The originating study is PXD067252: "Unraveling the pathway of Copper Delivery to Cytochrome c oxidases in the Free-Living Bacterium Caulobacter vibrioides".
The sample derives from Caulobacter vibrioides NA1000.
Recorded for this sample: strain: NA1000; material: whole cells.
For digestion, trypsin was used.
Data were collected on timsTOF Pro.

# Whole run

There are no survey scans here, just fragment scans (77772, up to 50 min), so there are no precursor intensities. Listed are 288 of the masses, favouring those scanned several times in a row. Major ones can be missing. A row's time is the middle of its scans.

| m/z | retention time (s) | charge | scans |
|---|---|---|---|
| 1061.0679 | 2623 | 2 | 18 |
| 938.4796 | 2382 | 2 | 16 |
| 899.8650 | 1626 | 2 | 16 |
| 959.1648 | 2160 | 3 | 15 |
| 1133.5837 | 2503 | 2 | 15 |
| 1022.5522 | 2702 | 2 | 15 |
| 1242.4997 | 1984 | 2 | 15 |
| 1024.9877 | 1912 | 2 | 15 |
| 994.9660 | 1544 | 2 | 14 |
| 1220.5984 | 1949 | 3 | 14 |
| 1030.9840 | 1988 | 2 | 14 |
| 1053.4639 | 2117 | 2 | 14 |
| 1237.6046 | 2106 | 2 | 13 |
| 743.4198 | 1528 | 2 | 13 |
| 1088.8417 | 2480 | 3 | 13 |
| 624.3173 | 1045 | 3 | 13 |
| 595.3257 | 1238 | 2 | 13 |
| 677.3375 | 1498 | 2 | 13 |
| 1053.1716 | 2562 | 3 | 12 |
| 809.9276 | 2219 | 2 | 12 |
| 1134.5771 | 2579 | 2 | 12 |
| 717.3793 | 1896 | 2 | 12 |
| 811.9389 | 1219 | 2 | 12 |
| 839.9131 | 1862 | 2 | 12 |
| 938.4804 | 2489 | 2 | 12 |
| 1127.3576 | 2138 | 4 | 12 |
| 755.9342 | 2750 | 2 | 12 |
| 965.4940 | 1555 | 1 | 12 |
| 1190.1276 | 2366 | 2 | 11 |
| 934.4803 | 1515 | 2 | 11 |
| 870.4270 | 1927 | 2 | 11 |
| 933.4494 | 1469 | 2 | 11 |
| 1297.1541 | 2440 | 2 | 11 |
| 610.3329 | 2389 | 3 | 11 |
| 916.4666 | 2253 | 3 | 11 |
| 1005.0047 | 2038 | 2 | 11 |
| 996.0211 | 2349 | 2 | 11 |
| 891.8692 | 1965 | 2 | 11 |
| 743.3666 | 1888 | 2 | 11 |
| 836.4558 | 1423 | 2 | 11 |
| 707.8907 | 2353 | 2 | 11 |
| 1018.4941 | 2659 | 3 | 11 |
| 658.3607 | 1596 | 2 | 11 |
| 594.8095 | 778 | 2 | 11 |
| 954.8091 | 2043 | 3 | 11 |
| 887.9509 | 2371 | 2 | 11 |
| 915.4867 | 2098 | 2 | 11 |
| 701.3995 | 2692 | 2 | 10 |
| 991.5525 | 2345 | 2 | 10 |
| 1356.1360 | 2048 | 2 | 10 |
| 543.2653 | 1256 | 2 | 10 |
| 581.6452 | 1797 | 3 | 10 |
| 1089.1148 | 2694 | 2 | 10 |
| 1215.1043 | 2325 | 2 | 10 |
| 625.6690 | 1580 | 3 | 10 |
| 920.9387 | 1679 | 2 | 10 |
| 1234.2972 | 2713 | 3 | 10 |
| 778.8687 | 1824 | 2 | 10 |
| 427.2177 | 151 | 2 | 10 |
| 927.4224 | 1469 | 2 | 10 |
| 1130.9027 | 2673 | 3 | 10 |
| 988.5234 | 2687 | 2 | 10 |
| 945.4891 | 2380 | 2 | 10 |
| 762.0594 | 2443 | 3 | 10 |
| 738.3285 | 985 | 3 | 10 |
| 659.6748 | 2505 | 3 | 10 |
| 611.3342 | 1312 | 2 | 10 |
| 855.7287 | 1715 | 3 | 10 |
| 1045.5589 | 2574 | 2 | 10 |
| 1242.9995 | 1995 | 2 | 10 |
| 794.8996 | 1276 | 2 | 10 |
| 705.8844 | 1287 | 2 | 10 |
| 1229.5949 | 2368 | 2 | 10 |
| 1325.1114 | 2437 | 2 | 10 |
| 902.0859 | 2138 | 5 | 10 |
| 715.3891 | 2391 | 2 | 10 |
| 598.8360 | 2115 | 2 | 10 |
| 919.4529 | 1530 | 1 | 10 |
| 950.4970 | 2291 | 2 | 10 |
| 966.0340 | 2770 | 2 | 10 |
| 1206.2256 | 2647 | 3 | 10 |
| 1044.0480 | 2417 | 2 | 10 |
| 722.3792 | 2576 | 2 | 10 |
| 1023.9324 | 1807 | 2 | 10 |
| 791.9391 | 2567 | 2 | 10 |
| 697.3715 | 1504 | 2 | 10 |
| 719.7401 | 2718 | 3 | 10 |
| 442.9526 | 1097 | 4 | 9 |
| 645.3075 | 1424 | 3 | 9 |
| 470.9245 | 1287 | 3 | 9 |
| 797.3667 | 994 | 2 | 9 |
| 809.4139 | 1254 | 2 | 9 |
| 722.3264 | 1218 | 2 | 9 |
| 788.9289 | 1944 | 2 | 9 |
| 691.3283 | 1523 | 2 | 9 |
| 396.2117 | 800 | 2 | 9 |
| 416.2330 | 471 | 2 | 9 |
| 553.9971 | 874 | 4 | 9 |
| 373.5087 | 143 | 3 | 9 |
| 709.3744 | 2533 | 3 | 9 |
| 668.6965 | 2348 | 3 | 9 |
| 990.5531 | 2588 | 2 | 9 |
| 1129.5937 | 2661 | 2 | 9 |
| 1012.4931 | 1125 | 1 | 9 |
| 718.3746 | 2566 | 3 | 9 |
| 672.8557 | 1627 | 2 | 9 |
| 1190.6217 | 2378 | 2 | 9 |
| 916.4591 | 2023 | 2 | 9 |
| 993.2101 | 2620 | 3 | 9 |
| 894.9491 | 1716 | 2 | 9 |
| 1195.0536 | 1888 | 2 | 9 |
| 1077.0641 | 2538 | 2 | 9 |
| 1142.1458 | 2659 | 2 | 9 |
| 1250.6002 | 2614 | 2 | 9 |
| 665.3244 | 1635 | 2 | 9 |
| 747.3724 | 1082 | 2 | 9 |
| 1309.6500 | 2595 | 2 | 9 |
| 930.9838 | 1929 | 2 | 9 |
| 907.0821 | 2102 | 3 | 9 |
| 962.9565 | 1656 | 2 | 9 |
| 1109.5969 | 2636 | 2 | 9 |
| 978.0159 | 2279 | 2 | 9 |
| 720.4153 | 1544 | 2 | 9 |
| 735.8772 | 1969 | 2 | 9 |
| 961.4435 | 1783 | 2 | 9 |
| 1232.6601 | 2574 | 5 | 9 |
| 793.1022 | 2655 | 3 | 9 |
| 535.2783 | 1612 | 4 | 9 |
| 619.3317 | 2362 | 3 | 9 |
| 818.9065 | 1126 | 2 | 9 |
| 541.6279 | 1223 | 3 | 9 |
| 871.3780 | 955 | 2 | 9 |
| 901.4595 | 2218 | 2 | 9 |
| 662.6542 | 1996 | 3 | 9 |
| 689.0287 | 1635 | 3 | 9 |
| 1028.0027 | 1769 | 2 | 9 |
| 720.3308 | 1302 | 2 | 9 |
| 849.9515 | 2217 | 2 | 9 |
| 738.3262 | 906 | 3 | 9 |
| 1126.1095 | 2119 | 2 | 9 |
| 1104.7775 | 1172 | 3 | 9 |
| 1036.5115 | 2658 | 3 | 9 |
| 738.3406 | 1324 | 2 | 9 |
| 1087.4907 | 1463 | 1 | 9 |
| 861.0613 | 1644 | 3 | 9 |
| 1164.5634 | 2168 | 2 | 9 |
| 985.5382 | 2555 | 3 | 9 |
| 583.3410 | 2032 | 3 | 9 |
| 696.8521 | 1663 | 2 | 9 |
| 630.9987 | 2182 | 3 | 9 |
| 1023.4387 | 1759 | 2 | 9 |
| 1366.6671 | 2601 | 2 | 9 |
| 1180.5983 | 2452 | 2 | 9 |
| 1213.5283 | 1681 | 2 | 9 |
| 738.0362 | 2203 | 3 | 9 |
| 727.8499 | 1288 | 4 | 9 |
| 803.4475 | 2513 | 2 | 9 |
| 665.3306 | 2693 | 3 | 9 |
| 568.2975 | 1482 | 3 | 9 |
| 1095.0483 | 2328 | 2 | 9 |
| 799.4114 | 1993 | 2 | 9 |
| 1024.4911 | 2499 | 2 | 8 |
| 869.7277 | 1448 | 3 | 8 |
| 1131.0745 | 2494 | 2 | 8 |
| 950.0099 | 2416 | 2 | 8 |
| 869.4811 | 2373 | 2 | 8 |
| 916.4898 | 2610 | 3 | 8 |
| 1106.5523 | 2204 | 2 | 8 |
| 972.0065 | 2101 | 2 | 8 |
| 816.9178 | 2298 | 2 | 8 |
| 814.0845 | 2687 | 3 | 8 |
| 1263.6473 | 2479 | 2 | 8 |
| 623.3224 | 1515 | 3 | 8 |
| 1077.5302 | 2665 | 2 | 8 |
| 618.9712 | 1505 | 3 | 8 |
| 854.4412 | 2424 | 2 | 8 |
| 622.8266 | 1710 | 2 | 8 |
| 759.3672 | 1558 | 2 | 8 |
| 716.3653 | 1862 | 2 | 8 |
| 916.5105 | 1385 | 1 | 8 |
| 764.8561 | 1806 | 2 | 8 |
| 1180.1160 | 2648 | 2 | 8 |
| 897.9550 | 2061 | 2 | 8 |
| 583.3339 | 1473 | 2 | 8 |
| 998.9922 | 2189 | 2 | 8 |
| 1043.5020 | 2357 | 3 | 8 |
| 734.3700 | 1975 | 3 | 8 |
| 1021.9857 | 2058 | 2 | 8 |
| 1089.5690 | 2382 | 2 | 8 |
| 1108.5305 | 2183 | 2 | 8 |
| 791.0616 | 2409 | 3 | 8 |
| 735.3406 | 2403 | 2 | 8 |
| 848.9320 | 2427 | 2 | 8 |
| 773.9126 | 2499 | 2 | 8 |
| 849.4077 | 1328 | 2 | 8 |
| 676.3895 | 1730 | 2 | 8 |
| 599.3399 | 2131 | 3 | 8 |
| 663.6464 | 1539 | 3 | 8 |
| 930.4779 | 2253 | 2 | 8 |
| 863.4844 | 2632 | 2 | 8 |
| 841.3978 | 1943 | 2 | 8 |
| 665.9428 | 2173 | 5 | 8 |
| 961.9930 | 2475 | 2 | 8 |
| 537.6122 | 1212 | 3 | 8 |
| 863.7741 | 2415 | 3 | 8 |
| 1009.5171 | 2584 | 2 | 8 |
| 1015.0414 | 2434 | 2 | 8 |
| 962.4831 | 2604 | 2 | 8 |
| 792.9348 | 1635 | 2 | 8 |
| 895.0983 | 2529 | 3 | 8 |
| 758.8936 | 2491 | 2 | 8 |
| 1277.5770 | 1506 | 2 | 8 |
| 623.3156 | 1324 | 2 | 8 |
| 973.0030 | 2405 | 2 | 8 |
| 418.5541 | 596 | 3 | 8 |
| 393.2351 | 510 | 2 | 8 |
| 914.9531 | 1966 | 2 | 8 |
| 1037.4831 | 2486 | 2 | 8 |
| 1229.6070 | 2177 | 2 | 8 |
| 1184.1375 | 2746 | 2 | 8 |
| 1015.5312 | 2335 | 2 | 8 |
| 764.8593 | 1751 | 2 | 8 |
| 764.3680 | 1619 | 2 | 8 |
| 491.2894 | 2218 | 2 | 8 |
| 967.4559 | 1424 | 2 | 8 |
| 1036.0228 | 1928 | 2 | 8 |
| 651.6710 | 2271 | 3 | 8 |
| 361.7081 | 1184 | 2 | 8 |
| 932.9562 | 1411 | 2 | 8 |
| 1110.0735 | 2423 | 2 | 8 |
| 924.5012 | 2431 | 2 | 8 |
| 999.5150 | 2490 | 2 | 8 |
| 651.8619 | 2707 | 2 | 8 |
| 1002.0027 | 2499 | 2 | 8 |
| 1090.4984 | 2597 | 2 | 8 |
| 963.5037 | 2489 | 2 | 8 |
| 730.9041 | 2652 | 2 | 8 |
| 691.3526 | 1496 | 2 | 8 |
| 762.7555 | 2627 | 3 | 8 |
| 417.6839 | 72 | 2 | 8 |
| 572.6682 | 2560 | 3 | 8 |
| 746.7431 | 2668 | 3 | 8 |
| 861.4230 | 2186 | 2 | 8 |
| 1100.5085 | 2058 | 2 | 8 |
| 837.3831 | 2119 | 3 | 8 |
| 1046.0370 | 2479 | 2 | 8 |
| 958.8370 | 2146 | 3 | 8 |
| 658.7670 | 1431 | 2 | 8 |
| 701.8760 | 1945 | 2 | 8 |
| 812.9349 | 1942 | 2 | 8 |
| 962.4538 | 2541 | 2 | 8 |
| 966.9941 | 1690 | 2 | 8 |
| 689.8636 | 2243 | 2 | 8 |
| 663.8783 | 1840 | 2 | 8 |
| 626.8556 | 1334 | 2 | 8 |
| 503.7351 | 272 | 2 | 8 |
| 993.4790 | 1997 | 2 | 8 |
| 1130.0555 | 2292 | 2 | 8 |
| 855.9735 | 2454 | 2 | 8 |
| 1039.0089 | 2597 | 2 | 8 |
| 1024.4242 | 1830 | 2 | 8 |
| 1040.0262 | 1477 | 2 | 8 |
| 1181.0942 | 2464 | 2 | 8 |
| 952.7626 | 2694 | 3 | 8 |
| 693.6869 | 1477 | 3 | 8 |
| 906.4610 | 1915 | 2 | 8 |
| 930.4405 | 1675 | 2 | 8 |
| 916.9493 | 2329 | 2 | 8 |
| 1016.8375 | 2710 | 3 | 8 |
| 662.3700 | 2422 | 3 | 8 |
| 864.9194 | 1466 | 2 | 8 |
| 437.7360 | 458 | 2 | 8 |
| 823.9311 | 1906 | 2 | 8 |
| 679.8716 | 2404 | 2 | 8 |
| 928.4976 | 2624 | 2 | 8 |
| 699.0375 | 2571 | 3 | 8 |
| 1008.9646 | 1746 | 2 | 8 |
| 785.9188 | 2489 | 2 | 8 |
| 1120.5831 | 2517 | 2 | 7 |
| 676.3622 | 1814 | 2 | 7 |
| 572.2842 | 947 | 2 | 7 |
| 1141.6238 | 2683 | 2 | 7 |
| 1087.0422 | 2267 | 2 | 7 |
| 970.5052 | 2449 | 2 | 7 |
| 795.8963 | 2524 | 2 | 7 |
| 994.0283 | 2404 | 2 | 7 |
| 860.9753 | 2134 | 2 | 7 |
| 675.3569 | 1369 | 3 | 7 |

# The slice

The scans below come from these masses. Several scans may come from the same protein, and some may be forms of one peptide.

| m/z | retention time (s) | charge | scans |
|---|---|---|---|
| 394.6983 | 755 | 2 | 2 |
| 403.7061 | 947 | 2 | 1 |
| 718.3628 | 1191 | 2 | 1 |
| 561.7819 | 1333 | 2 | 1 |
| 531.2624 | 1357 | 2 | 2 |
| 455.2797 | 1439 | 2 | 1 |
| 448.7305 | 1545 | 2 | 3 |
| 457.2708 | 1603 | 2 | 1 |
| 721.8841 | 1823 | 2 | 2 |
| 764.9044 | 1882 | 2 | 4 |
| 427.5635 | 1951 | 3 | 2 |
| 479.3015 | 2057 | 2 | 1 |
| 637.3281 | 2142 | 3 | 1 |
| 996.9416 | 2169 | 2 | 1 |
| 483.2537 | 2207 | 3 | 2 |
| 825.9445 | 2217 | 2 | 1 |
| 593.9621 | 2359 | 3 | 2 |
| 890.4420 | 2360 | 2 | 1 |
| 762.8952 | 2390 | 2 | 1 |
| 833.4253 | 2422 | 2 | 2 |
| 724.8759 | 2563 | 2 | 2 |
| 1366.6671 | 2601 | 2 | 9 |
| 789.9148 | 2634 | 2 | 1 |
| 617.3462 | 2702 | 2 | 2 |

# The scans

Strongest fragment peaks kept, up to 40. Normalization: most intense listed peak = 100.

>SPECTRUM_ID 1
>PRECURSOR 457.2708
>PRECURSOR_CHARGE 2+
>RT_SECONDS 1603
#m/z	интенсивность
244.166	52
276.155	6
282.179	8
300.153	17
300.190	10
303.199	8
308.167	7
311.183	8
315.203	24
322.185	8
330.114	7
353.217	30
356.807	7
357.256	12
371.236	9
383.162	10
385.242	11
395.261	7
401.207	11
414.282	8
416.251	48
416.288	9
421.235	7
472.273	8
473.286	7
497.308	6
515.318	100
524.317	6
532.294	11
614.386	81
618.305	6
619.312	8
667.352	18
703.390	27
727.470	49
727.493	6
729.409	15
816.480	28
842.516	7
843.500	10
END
Leading candidate: ADLVVTAPK
Match confidence: 0.99
Ion assignments: y2 244.166 | y3 315.203 | y4 416.251 | y5 515.318 | y6 614.386 | y7 727.470 | b3 300.153 | y5-H2O 497.308 | int(VVT-H2O) 282.179 | int(VVT) 300.190

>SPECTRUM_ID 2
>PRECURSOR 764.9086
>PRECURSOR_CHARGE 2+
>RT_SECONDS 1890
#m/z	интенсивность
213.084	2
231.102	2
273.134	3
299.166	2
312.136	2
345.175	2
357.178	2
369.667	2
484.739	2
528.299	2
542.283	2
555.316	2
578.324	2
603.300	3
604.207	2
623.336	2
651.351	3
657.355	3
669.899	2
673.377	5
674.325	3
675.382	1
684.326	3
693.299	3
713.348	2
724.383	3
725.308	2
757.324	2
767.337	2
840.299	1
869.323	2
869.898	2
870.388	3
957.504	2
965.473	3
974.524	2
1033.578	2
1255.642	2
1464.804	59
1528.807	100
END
Leading candidate: EVAM[+15.9949]RPGVGAAWLR
Match confidence: 0.60
Ion assignments: y6 673.377 | b5 603.300 | y4-NH3 528.299 | precursor 1528.807

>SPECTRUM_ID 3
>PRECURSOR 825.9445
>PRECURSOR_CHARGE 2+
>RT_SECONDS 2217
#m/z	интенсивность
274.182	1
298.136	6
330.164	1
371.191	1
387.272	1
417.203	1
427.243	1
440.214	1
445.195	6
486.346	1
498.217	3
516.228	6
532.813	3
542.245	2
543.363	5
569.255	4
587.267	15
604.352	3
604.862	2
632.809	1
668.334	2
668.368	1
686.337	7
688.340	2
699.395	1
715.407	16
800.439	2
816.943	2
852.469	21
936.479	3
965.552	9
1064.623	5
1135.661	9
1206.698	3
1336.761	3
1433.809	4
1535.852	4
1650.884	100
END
Leading candidate: DTVEAAVLHGDGVLVR
Match confidence: 0.99
Ion assignments: y2 274.182 | y3 387.272 | y4 486.346 | y5 543.363 | y7 715.407 | y8 852.469 | y9 965.552 | y10 1064.623 | y10++ 532.813 | y11 1135.661 | y12 1206.698 | y13++ 668.368 | y15 1535.852 | b4 445.195 | b5 516.228 | b6 587.267 | b7 686.337 | b9 936.479 | b13++ 632.809 | b3-H2O 298.136 | b5-H2O 498.217 | b6-H2O 569.255 | b7-H2O 668.334 | precursor-H2O++ 816.943 | precursor 1650.884 | int(TVE) 330.164 | int(VEAA) 371.191

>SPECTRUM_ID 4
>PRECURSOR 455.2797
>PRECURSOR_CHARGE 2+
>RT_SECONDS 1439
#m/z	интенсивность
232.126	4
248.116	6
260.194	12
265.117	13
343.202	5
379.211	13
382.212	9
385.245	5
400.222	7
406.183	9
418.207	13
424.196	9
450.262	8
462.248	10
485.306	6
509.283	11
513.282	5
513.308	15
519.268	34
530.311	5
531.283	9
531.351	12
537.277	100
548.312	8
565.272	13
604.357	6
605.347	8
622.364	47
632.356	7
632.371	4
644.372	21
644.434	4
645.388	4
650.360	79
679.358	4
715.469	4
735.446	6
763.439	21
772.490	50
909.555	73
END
Leading candidate: HGAITGIIK
Match confidence: 0.99
Ion assignments: y2 260.194 | y5 531.351 | y6 644.434 | y7 715.469 | y8 772.490 | b4 379.211 | b6 537.277 | b7 650.360 | b8 763.439 | b3-H2O 248.116 | b5-H2O 462.248 | b6-H2O 519.268 | b7-H2O 632.356 | a6 509.283 | a7 622.364 | a8 735.446 | precursor 909.555 | int(ITGI) 385.245

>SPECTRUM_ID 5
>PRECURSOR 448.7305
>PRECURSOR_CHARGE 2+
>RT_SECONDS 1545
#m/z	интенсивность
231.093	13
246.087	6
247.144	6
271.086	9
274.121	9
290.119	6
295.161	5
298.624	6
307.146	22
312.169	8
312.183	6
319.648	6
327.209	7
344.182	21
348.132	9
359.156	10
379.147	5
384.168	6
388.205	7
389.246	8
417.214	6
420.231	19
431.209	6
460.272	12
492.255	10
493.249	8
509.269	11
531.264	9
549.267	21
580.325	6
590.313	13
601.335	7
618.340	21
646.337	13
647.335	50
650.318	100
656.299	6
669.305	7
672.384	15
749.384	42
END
Leading candidate: FVTELC[+57.0215]K
Match confidence: 0.99
Ion assignments: y2 307.146 | y3 420.231 | y4 549.267 | y5 650.318 | y6 749.384 | b2 247.144 | b5 590.313 | y2-NH3 290.119 | y4-H2O 531.264 | int(LC[+57.0215]) 274.121 | int(TEL) 344.182

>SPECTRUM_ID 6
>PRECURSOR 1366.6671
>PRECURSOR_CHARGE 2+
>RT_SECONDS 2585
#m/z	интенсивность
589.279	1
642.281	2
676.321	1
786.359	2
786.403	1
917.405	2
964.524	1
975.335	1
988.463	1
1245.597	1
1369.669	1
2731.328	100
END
Leading candidate: none found

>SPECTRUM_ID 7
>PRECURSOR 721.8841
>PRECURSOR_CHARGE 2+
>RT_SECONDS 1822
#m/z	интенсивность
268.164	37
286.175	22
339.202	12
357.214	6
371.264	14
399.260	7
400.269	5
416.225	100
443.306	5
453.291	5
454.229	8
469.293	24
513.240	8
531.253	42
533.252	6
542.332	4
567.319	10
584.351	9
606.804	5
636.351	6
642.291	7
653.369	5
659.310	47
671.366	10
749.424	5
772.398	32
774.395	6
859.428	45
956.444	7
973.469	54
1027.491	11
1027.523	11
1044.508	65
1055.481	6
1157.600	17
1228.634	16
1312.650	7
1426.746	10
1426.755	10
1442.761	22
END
Leading candidate: LTALANSIQDPSGR
Match confidence: 0.99
Ion assignments: y4 416.225 | y5 531.253 | y6 659.310 | y7 772.398 | y8 859.428 | y9 973.469 | y10 1044.508 | y11 1157.600 | y12 1228.634 | b3 286.175 | b4 399.260 | b6 584.351 | b7 671.366 | y5-H2O 513.240 | y6-NH3 642.291 | y9-NH3 956.444 | y10-NH3 1027.491 | y13-NH3 1312.650 | b3-H2O 268.164 | b6-NH3 567.319 | b7-H2O 653.369 | a4 371.264 | precursor 1442.761 | int(TALA) 357.214 | int(IQDP) 454.229

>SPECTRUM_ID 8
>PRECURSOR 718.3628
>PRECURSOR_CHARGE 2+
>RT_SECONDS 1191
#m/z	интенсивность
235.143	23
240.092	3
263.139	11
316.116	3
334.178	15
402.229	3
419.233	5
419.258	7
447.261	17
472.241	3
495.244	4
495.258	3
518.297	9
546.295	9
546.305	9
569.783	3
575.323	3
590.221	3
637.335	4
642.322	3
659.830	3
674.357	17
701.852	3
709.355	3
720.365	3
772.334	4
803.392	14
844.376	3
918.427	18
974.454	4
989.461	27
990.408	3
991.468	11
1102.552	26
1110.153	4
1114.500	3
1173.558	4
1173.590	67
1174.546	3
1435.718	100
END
Leading candidate: YVALADEQGADRK
Match confidence: 0.99
Ion assignments: y5 546.295 | y6 674.357 | y7 803.392 | y8 918.427 | y9 989.461 | y9++ 495.244 | y10 1102.552 | y11 1173.590 | b2 263.139 | b3 334.178 | b4 447.261 | b5 518.297 | a2 235.143 | precursor-H2O++ 709.355 | precursor 1435.718 | int(ADE) 316.116

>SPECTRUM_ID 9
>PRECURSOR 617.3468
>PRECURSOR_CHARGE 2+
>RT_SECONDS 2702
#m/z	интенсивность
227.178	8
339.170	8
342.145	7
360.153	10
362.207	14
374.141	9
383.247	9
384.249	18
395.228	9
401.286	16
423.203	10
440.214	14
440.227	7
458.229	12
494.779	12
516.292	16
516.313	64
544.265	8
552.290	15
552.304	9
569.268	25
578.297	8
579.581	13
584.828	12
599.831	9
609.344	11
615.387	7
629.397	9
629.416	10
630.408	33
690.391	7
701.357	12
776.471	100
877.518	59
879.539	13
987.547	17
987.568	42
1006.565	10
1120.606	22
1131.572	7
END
Leading candidate: LDQTFLDILR
Match confidence: 0.99
Ion assignments: y3 401.286 | y4 516.313 | y5 629.397 | y6 776.471 | y7 877.518 | y9 1120.606 | b4 458.229 | y8-H2O 987.568 | y8-NH3++ 494.779 | y9-NH3++ 552.290 | b3-H2O 339.170 | b4-H2O 440.214 | b6-NH3 701.357 | int(IL) 227.178 | int(TFL) 362.207

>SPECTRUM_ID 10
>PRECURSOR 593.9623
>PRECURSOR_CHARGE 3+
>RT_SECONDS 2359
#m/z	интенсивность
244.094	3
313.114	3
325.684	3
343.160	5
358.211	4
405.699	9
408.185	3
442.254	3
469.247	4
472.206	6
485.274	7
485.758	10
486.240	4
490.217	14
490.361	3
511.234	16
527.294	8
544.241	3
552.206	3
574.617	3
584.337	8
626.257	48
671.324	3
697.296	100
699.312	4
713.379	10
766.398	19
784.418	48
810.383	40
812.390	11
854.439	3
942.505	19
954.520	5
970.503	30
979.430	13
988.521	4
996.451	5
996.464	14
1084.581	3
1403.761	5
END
Leading candidate: LKDQVEAWLADC[+57.0215]GFK
Match confidence: 0.99
Ion assignments: y4 511.234 | y5 626.257 | y6 697.296 | y7 810.383 | y7++ 405.699 | y8 996.464 | b4 485.274 | b5 584.337 | b6 713.379 | b7 784.418 | b8 970.503 | b8++ 485.758 | y8-NH3 979.430 | y8-NH3++ 490.217 | b7-H2O 766.398 | a8 942.505 | int(DQ) 244.094 | int(DQV) 343.160 | int(DQVE) 472.206

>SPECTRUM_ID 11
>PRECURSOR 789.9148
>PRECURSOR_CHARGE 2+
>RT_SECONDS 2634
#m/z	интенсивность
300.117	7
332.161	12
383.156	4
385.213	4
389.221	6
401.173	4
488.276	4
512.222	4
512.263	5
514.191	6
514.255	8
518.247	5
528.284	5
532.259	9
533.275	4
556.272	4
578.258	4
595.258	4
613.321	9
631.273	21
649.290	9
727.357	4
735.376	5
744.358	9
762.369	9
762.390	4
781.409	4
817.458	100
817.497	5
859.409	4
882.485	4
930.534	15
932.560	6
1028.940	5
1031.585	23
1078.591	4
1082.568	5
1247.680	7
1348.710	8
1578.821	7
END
Leading candidate: VMTSETLPALFDVR
Match confidence: 0.99
Ion assignments: y3 389.221 | y7 817.458 | y8 930.534 | y9 1031.585 | y11 1247.680 | y12 1348.710 | b3 332.161 | b6 649.290 | b7 762.369 | b8 859.409 | b6-H2O 631.273 | b7-H2O 744.358 | precursor-NH3++ 781.409 | precursor 1578.821

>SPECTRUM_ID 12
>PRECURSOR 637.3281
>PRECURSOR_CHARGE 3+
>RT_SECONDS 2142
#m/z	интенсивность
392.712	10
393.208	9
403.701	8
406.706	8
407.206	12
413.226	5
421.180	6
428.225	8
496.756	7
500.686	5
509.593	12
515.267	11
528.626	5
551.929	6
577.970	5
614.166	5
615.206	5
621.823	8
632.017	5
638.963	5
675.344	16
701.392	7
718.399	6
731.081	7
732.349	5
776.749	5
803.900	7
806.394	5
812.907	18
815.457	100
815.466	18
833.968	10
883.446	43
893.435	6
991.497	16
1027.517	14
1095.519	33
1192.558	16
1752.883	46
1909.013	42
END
Leading candidate: SAKPYQHAPDPPWIFR
Match confidence: 0.90
Ion assignments: y5 718.399 | y6 815.457 | y8 1027.517 | b6 675.344 | b7++ 406.706 | b8 883.446 | b10 1095.519 | b11 1192.558 | y13-NH3++ 803.900 | int(HAPD) 421.180

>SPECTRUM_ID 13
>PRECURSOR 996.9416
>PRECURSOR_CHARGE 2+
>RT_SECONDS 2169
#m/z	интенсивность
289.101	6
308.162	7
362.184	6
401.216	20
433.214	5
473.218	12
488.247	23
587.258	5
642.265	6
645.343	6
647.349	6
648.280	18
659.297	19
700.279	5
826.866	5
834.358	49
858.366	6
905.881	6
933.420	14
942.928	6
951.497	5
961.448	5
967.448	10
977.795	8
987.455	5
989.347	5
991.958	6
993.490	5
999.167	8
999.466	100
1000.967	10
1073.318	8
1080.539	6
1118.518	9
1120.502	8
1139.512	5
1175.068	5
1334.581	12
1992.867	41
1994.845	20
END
Leading candidate: ALC[+57.0215]QWSEGQVWC[+57.0215]SPER
Match confidence: 0.99
Ion assignments: y3 401.216 | y4 488.247 | y5 648.280 | y6 834.358 | y7 933.420 | y11 1334.581 | b4 473.218 | b5 659.297 | b5-NH3 642.265 | precursor 1992.867

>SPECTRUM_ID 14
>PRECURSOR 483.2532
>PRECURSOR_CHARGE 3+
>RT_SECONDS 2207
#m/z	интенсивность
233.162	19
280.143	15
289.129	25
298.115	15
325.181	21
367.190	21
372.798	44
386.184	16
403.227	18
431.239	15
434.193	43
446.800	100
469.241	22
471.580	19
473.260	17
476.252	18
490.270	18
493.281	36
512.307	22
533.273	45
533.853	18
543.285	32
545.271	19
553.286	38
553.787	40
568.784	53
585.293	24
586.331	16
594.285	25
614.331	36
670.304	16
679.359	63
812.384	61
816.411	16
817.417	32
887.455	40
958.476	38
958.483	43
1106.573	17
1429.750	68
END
Leading candidate: QTIFAAHWQAFK
Match confidence: 0.99
Ion assignments: y4 493.281 | y5 679.359 | y6 816.411 | y7 887.455 | y8 958.483 | y9++ 553.286 | b4 490.270 | y4-NH3 476.252 | b3-H2O 325.181 | b5-H2O 543.285 | b6-H2O 614.331 | b8-H2O++ 469.241 | b9-H2O++ 533.273 | b10-H2O++ 568.784 | int(AAH) 280.143 | int(WQA) 386.184 | y9++ M+1 553.787

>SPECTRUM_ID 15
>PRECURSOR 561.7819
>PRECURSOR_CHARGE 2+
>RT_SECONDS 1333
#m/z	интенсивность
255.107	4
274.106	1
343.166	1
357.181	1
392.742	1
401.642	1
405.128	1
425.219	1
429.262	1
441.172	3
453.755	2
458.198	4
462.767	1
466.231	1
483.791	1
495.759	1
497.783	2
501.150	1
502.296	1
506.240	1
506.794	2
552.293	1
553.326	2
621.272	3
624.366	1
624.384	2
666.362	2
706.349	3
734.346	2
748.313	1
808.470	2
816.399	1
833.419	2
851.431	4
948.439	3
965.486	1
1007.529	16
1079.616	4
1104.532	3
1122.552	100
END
Leading candidate: DRADYLVDR
Match confidence: 0.99
Ion assignments: y4 502.296 | y7 851.431 | y8 1007.529 | b3 343.166 | b4 458.198 | b5 621.272 | b6 734.346 | b7 833.419 | b8 948.439 | y8-NH3++ 495.759 | b2-NH3 255.107 | b4-NH3 441.172 | b7-NH3 816.399 | a6 706.349 | precursor 1122.552

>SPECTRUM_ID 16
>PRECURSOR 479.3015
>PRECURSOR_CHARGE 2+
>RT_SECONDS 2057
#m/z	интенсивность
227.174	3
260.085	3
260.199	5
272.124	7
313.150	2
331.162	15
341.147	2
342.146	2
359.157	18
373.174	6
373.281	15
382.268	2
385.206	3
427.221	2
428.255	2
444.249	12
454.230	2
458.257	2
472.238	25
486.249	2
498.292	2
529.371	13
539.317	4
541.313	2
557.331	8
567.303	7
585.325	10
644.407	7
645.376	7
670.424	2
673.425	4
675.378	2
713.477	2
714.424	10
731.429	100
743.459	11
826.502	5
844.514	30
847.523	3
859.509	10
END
Leading candidate: ILSDGVILK
Match confidence: 0.99
Ion assignments: y2 260.199 | y3 373.281 | y5 529.371 | y7 731.429 | y8 844.514 | b2 227.174 | b6 585.325 | y8-H2O 826.502 | a6 557.331 | int(SDG) 260.085 | int(DGV) 272.124 | int(SDGV) 359.157 | int(LSDG) 373.174 | int(DGVI) 385.206

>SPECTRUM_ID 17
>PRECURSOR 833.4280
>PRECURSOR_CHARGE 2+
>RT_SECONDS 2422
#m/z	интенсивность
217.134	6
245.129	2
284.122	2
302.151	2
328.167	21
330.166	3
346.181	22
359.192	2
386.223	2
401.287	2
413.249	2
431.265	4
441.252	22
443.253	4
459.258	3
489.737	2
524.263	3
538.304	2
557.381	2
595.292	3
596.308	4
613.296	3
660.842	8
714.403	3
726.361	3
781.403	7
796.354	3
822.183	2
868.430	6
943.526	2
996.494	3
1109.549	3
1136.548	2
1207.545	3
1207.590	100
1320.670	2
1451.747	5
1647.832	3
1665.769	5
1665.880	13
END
Leading candidate: MITIPNQSSVAMAFR
Match confidence: 0.99
Ion assignments: y4 524.263 | y5 595.292 | y7 781.403 | y8 868.430 | y9 996.494 | y11 1207.590 | y12 1320.670 | y12++ 660.842 | b2 245.129 | b3 346.181 | b4 459.258 | y9-H2O++ 489.737 | b3-H2O 328.167 | b4-H2O 441.252 | b5-H2O 538.304 | a2 217.134 | a4 431.265 | int(VAM) 302.151 | int(PNQSSV) 613.296

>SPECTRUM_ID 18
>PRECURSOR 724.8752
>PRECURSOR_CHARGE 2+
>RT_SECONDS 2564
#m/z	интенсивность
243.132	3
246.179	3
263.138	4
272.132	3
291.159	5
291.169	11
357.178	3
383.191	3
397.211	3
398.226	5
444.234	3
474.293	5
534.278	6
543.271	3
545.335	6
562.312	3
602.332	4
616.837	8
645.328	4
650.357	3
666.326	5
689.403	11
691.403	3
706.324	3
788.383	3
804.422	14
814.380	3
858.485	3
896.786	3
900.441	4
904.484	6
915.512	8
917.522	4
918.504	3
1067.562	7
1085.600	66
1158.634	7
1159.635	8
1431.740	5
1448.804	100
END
Leading candidate: SEFPALDPNFLAK
Match confidence: 0.90
Ion assignments: y6 689.403 | y7 804.422 | y8 917.522 | y10 1085.600 | y11++ 616.837 | b6 645.328 | int(PALD) 397.211

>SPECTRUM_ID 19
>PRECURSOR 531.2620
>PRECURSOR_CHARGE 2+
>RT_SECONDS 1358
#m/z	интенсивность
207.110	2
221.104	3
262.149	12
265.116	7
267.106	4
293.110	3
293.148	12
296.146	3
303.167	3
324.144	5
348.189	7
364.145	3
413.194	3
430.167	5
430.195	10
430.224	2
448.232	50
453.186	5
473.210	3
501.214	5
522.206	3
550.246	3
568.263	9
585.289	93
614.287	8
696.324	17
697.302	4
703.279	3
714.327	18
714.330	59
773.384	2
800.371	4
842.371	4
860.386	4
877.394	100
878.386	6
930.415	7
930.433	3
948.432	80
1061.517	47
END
Leading candidate: LAYEHWSR
Match confidence: 0.99
Ion assignments: y2 262.149 | y3 448.232 | y4 585.289 | y4++ 293.148 | y5 714.330 | y6 877.394 | y7 948.432 | b3 348.189 | b5 614.287 | b6 800.371 | y3-H2O 430.224 | y4-NH3 568.263 | y5-H2O 696.324 | y5-NH3 697.302 | y6-H2O++ 430.195 | y7-H2O 930.415 | precursor 1061.517 | int(EH) 267.106 | int(HW) 324.144 | int(EHW) 453.186

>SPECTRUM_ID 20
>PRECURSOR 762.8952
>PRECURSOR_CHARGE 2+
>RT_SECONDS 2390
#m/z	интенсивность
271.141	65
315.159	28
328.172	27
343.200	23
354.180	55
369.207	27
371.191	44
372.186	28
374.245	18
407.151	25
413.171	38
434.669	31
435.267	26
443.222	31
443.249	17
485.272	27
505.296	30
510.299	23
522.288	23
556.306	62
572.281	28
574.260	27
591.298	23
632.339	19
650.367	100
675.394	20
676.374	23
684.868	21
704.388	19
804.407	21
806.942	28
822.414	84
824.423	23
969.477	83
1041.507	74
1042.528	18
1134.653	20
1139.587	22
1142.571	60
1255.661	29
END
Leading candidate: AAQITAFGDGASFLR
Match confidence: 0.85
Ion assignments: y3 435.267 | y6 650.367 | y8 822.414 | y9 969.477 | b3 271.141 | b5 485.272 | b6 556.306 | y6-H2O 632.339 | y8-H2O 804.407 | int(QIT) 343.200

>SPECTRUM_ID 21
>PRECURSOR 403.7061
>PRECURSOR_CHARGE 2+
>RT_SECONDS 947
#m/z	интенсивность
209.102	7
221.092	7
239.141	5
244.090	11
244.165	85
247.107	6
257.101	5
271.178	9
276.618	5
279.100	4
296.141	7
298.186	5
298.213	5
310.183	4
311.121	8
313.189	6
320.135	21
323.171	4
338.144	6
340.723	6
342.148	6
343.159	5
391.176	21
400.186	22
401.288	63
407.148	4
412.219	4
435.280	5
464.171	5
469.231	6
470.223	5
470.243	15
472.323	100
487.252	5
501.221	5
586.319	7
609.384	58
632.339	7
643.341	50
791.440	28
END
Leading candidate: YGVQDPK
Match confidence: 0.99
Ion assignments: y2 244.165 | y4 487.252 | y5 586.319 | y6 643.341 | b2 221.092 | y4-NH3 470.223 | int(VQD) 343.159

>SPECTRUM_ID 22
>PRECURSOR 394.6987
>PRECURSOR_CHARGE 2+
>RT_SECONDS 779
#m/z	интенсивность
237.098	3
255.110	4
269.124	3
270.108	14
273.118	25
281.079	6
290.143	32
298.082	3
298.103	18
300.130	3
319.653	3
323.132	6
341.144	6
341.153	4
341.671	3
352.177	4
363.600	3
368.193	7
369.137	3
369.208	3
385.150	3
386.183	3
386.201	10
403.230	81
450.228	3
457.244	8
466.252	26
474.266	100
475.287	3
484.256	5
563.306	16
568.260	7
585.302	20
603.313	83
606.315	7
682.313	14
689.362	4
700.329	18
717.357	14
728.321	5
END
Leading candidate: ANEALDR
Match confidence: 0.99
Ion assignments: y2 290.143 | y3 403.230 | y4 474.266 | y5 603.313 | y6 717.357 | y2-NH3 273.118 | y3-NH3 386.201 | y4-NH3 457.244 | y5-H2O 585.302 | y6-NH3 700.329 | b3-NH3 298.103 | b4-NH3 369.137 | precursor-NH3++ 386.183

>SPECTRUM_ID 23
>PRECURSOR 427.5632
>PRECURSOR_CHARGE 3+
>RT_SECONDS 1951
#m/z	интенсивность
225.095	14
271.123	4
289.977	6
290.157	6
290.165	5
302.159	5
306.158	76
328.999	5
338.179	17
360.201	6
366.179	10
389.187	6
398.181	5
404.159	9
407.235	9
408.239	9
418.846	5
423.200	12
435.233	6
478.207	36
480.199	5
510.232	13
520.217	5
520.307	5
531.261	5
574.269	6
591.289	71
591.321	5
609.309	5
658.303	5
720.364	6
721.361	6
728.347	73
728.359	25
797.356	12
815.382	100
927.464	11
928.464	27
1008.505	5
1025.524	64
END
Leading candidate: VGVPISHLGDMR
Match confidence: 0.99
Ion assignments: y2 306.158 | y4 478.207 | y5 591.289 | y6 728.347 | y7 815.382 | y8 928.464 | y9 1025.524 | y3-NH3 404.159 | y5-NH3 574.269 | int(ISH) 338.179 | int(HLGD) 423.200 | int(PISH) 435.233

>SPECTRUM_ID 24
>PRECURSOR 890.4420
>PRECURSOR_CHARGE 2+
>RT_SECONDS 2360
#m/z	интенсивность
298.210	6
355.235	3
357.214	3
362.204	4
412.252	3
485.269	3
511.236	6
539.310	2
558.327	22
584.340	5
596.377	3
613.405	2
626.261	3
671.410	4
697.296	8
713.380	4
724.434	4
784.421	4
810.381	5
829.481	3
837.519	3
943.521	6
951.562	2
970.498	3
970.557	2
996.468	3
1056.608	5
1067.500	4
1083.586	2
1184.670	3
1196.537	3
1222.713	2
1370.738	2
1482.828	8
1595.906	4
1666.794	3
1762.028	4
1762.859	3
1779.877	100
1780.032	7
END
The same neutral mass as scan 10, in a different charge state and at about the same time. Shared peaks include scan 10's b6, b7, b8, y4, y5, y6, y7 and y8.
Leading candidate: LKDQVEAWLADC[+57.0215]GFK
Match confidence: 0.99
Ion assignments: y4 511.236 | y5 626.261 | y6 697.296 | y7 810.381 | y8 996.468 | y9 1067.500 | y10 1196.537 | y14 1666.794 | b3 357.214 | b4 485.269 | b5 584.340 | b6 713.380 | b7 784.421 | b8 970.498 | b9 1083.586 | precursor 1779.877
Probable second peptide in the scan: IAIIGGAQLNGTIPVSGAK (2+), giving y4 362.204 | y6 558.327 | b7 596.377 | y7 671.410 | b8 724.434 | y9 829.481 | b9 837.519 | y10 943.521 | b10 951.562 | y11 1056.608 | y12 1184.670 | b13 1222.713 | y16 1482.828 | y17 1595.906

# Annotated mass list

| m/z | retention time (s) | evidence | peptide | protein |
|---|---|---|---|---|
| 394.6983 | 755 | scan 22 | ANEALDR | O-antigen polymerase (A0A0H3C5B6) |
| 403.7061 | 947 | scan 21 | YGVQDPK | Methylmalonyl-CoA mutase MeaA-like protein (A0A0H3CCK3) |
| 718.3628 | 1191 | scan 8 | YVALADEQGADRK | Methylmalonyl-CoA mutase MeaA-like protein (A0A0H3CCK3) |
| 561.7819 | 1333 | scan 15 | DRADYLVDR | NADPH-dependent FMN reductase ArsH (A0A0H3C6Z4) |
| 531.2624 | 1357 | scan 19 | LAYEHWSR | O-antigen polymerase (A0A0H3C5B6) |
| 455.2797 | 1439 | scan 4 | HGAITGIIK | NADPH-dependent FMN reductase ArsH (A0A0H3C6Z4) |
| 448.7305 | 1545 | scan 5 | FVTELC[+57.0215]K | Methylmalonyl-CoA mutase MeaA-like protein (A0A0H3CCK3) |
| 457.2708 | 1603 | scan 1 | ADLVVTAPK | hisG |
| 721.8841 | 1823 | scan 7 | LTALANSIQDPSGR | O-antigen polymerase (A0A0H3C5B6) |
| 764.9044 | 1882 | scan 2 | EVAM[+15.9949]RPGVGAAWLR (uncertain) | O-antigen polymerase (A0A0H3C5B6), if the peptide is right |
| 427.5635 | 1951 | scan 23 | VGVPISHLGDMR | Methylmalonyl-CoA mutase MeaA-like protein (A0A0H3CCK3) |
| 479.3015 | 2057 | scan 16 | ILSDGVILK | hisG |
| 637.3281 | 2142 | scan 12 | SAKPYQHAPDPPWIFR | Methylmalonyl-CoA mutase MeaA-like protein (A0A0H3CCK3) |
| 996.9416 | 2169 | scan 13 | ALC[+57.0215]QWSEGQVWC[+57.0215]SPER | NADPH-dependent FMN reductase ArsH (A0A0H3C6Z4) |
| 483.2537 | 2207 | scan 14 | QTIFAAHWQAFK | O-antigen polymerase (A0A0H3C5B6) |
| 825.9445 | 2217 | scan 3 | DTVEAAVLHGDGVLVR | Nucleotidyltransferase-like domain-containing protein (A0A0H3C579) |
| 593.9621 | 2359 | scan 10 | LKDQVEAWLADC[+57.0215]GFK | hisG |
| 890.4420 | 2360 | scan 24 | LKDQVEAWLADC[+57.0215]GFK | hisG |
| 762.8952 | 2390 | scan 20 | AAQITAFGDGASFLR | Nucleotidyltransferase-like domain-containing protein (A0A0H3C579) |
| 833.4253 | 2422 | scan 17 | MITIPNQSSVAMAFR | NADPH-dependent FMN reductase ArsH (A0A0H3C6Z4) |
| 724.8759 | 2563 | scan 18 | SEFPALDPNFLAK | NADPH-dependent FMN reductase ArsH (A0A0H3C6Z4) |
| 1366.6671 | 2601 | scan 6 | no label | - |
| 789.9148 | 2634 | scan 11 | VMTSETLPALFDVR | O-antigen polymerase (A0A0H3C5B6) |
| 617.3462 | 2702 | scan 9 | LDQTFLDILR | Nucleotidyltransferase-like domain-containing protein (A0A0H3C579) |

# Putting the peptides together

- Scans 1, 10, 16 and 24: 3 peptides of ATP phosphoribosyltransferase (hisG, B8H5P6). These scans cover residues 15-29, 100-108 and 194-202 of its 320 residues.
- Scans 3, 9 and 20: 3 peptides of Nucleotidyltransferase-like domain-containing protein (CCNA_00992, A0A0H3C579). These scans cover residues 23-37, 167-176 and 240-255 of its 337 residues.
- Scans 4, 13, 15, 17 and 18: 5 peptides of NADPH-dependent FMN reductase ArsH (CCNA_01574, A0A0H3C6Z4). These scans cover residues 2-14, 89-113, 161-175 and 208-216 of its 244 residues.
- Scans 5, 8, 12, 21 and 23: 5 peptides of Methylmalonyl-CoA mutase MeaA-like protein (CCNA_03177, A0A0H3CCK3). These scans cover residues 2-17, 69-80, 108-120, 228-234 and 250-256 of its 662 residues.
- Scans 7, 11, 14, 19 and 22: 5 peptides of O-antigen polymerase (CCNA_00164, A0A0H3C5B6). These scans cover residues 318-329, 348-361, 553-559, 577-584 and 610-623 of its 641 residues. Scan 2 may belong here too.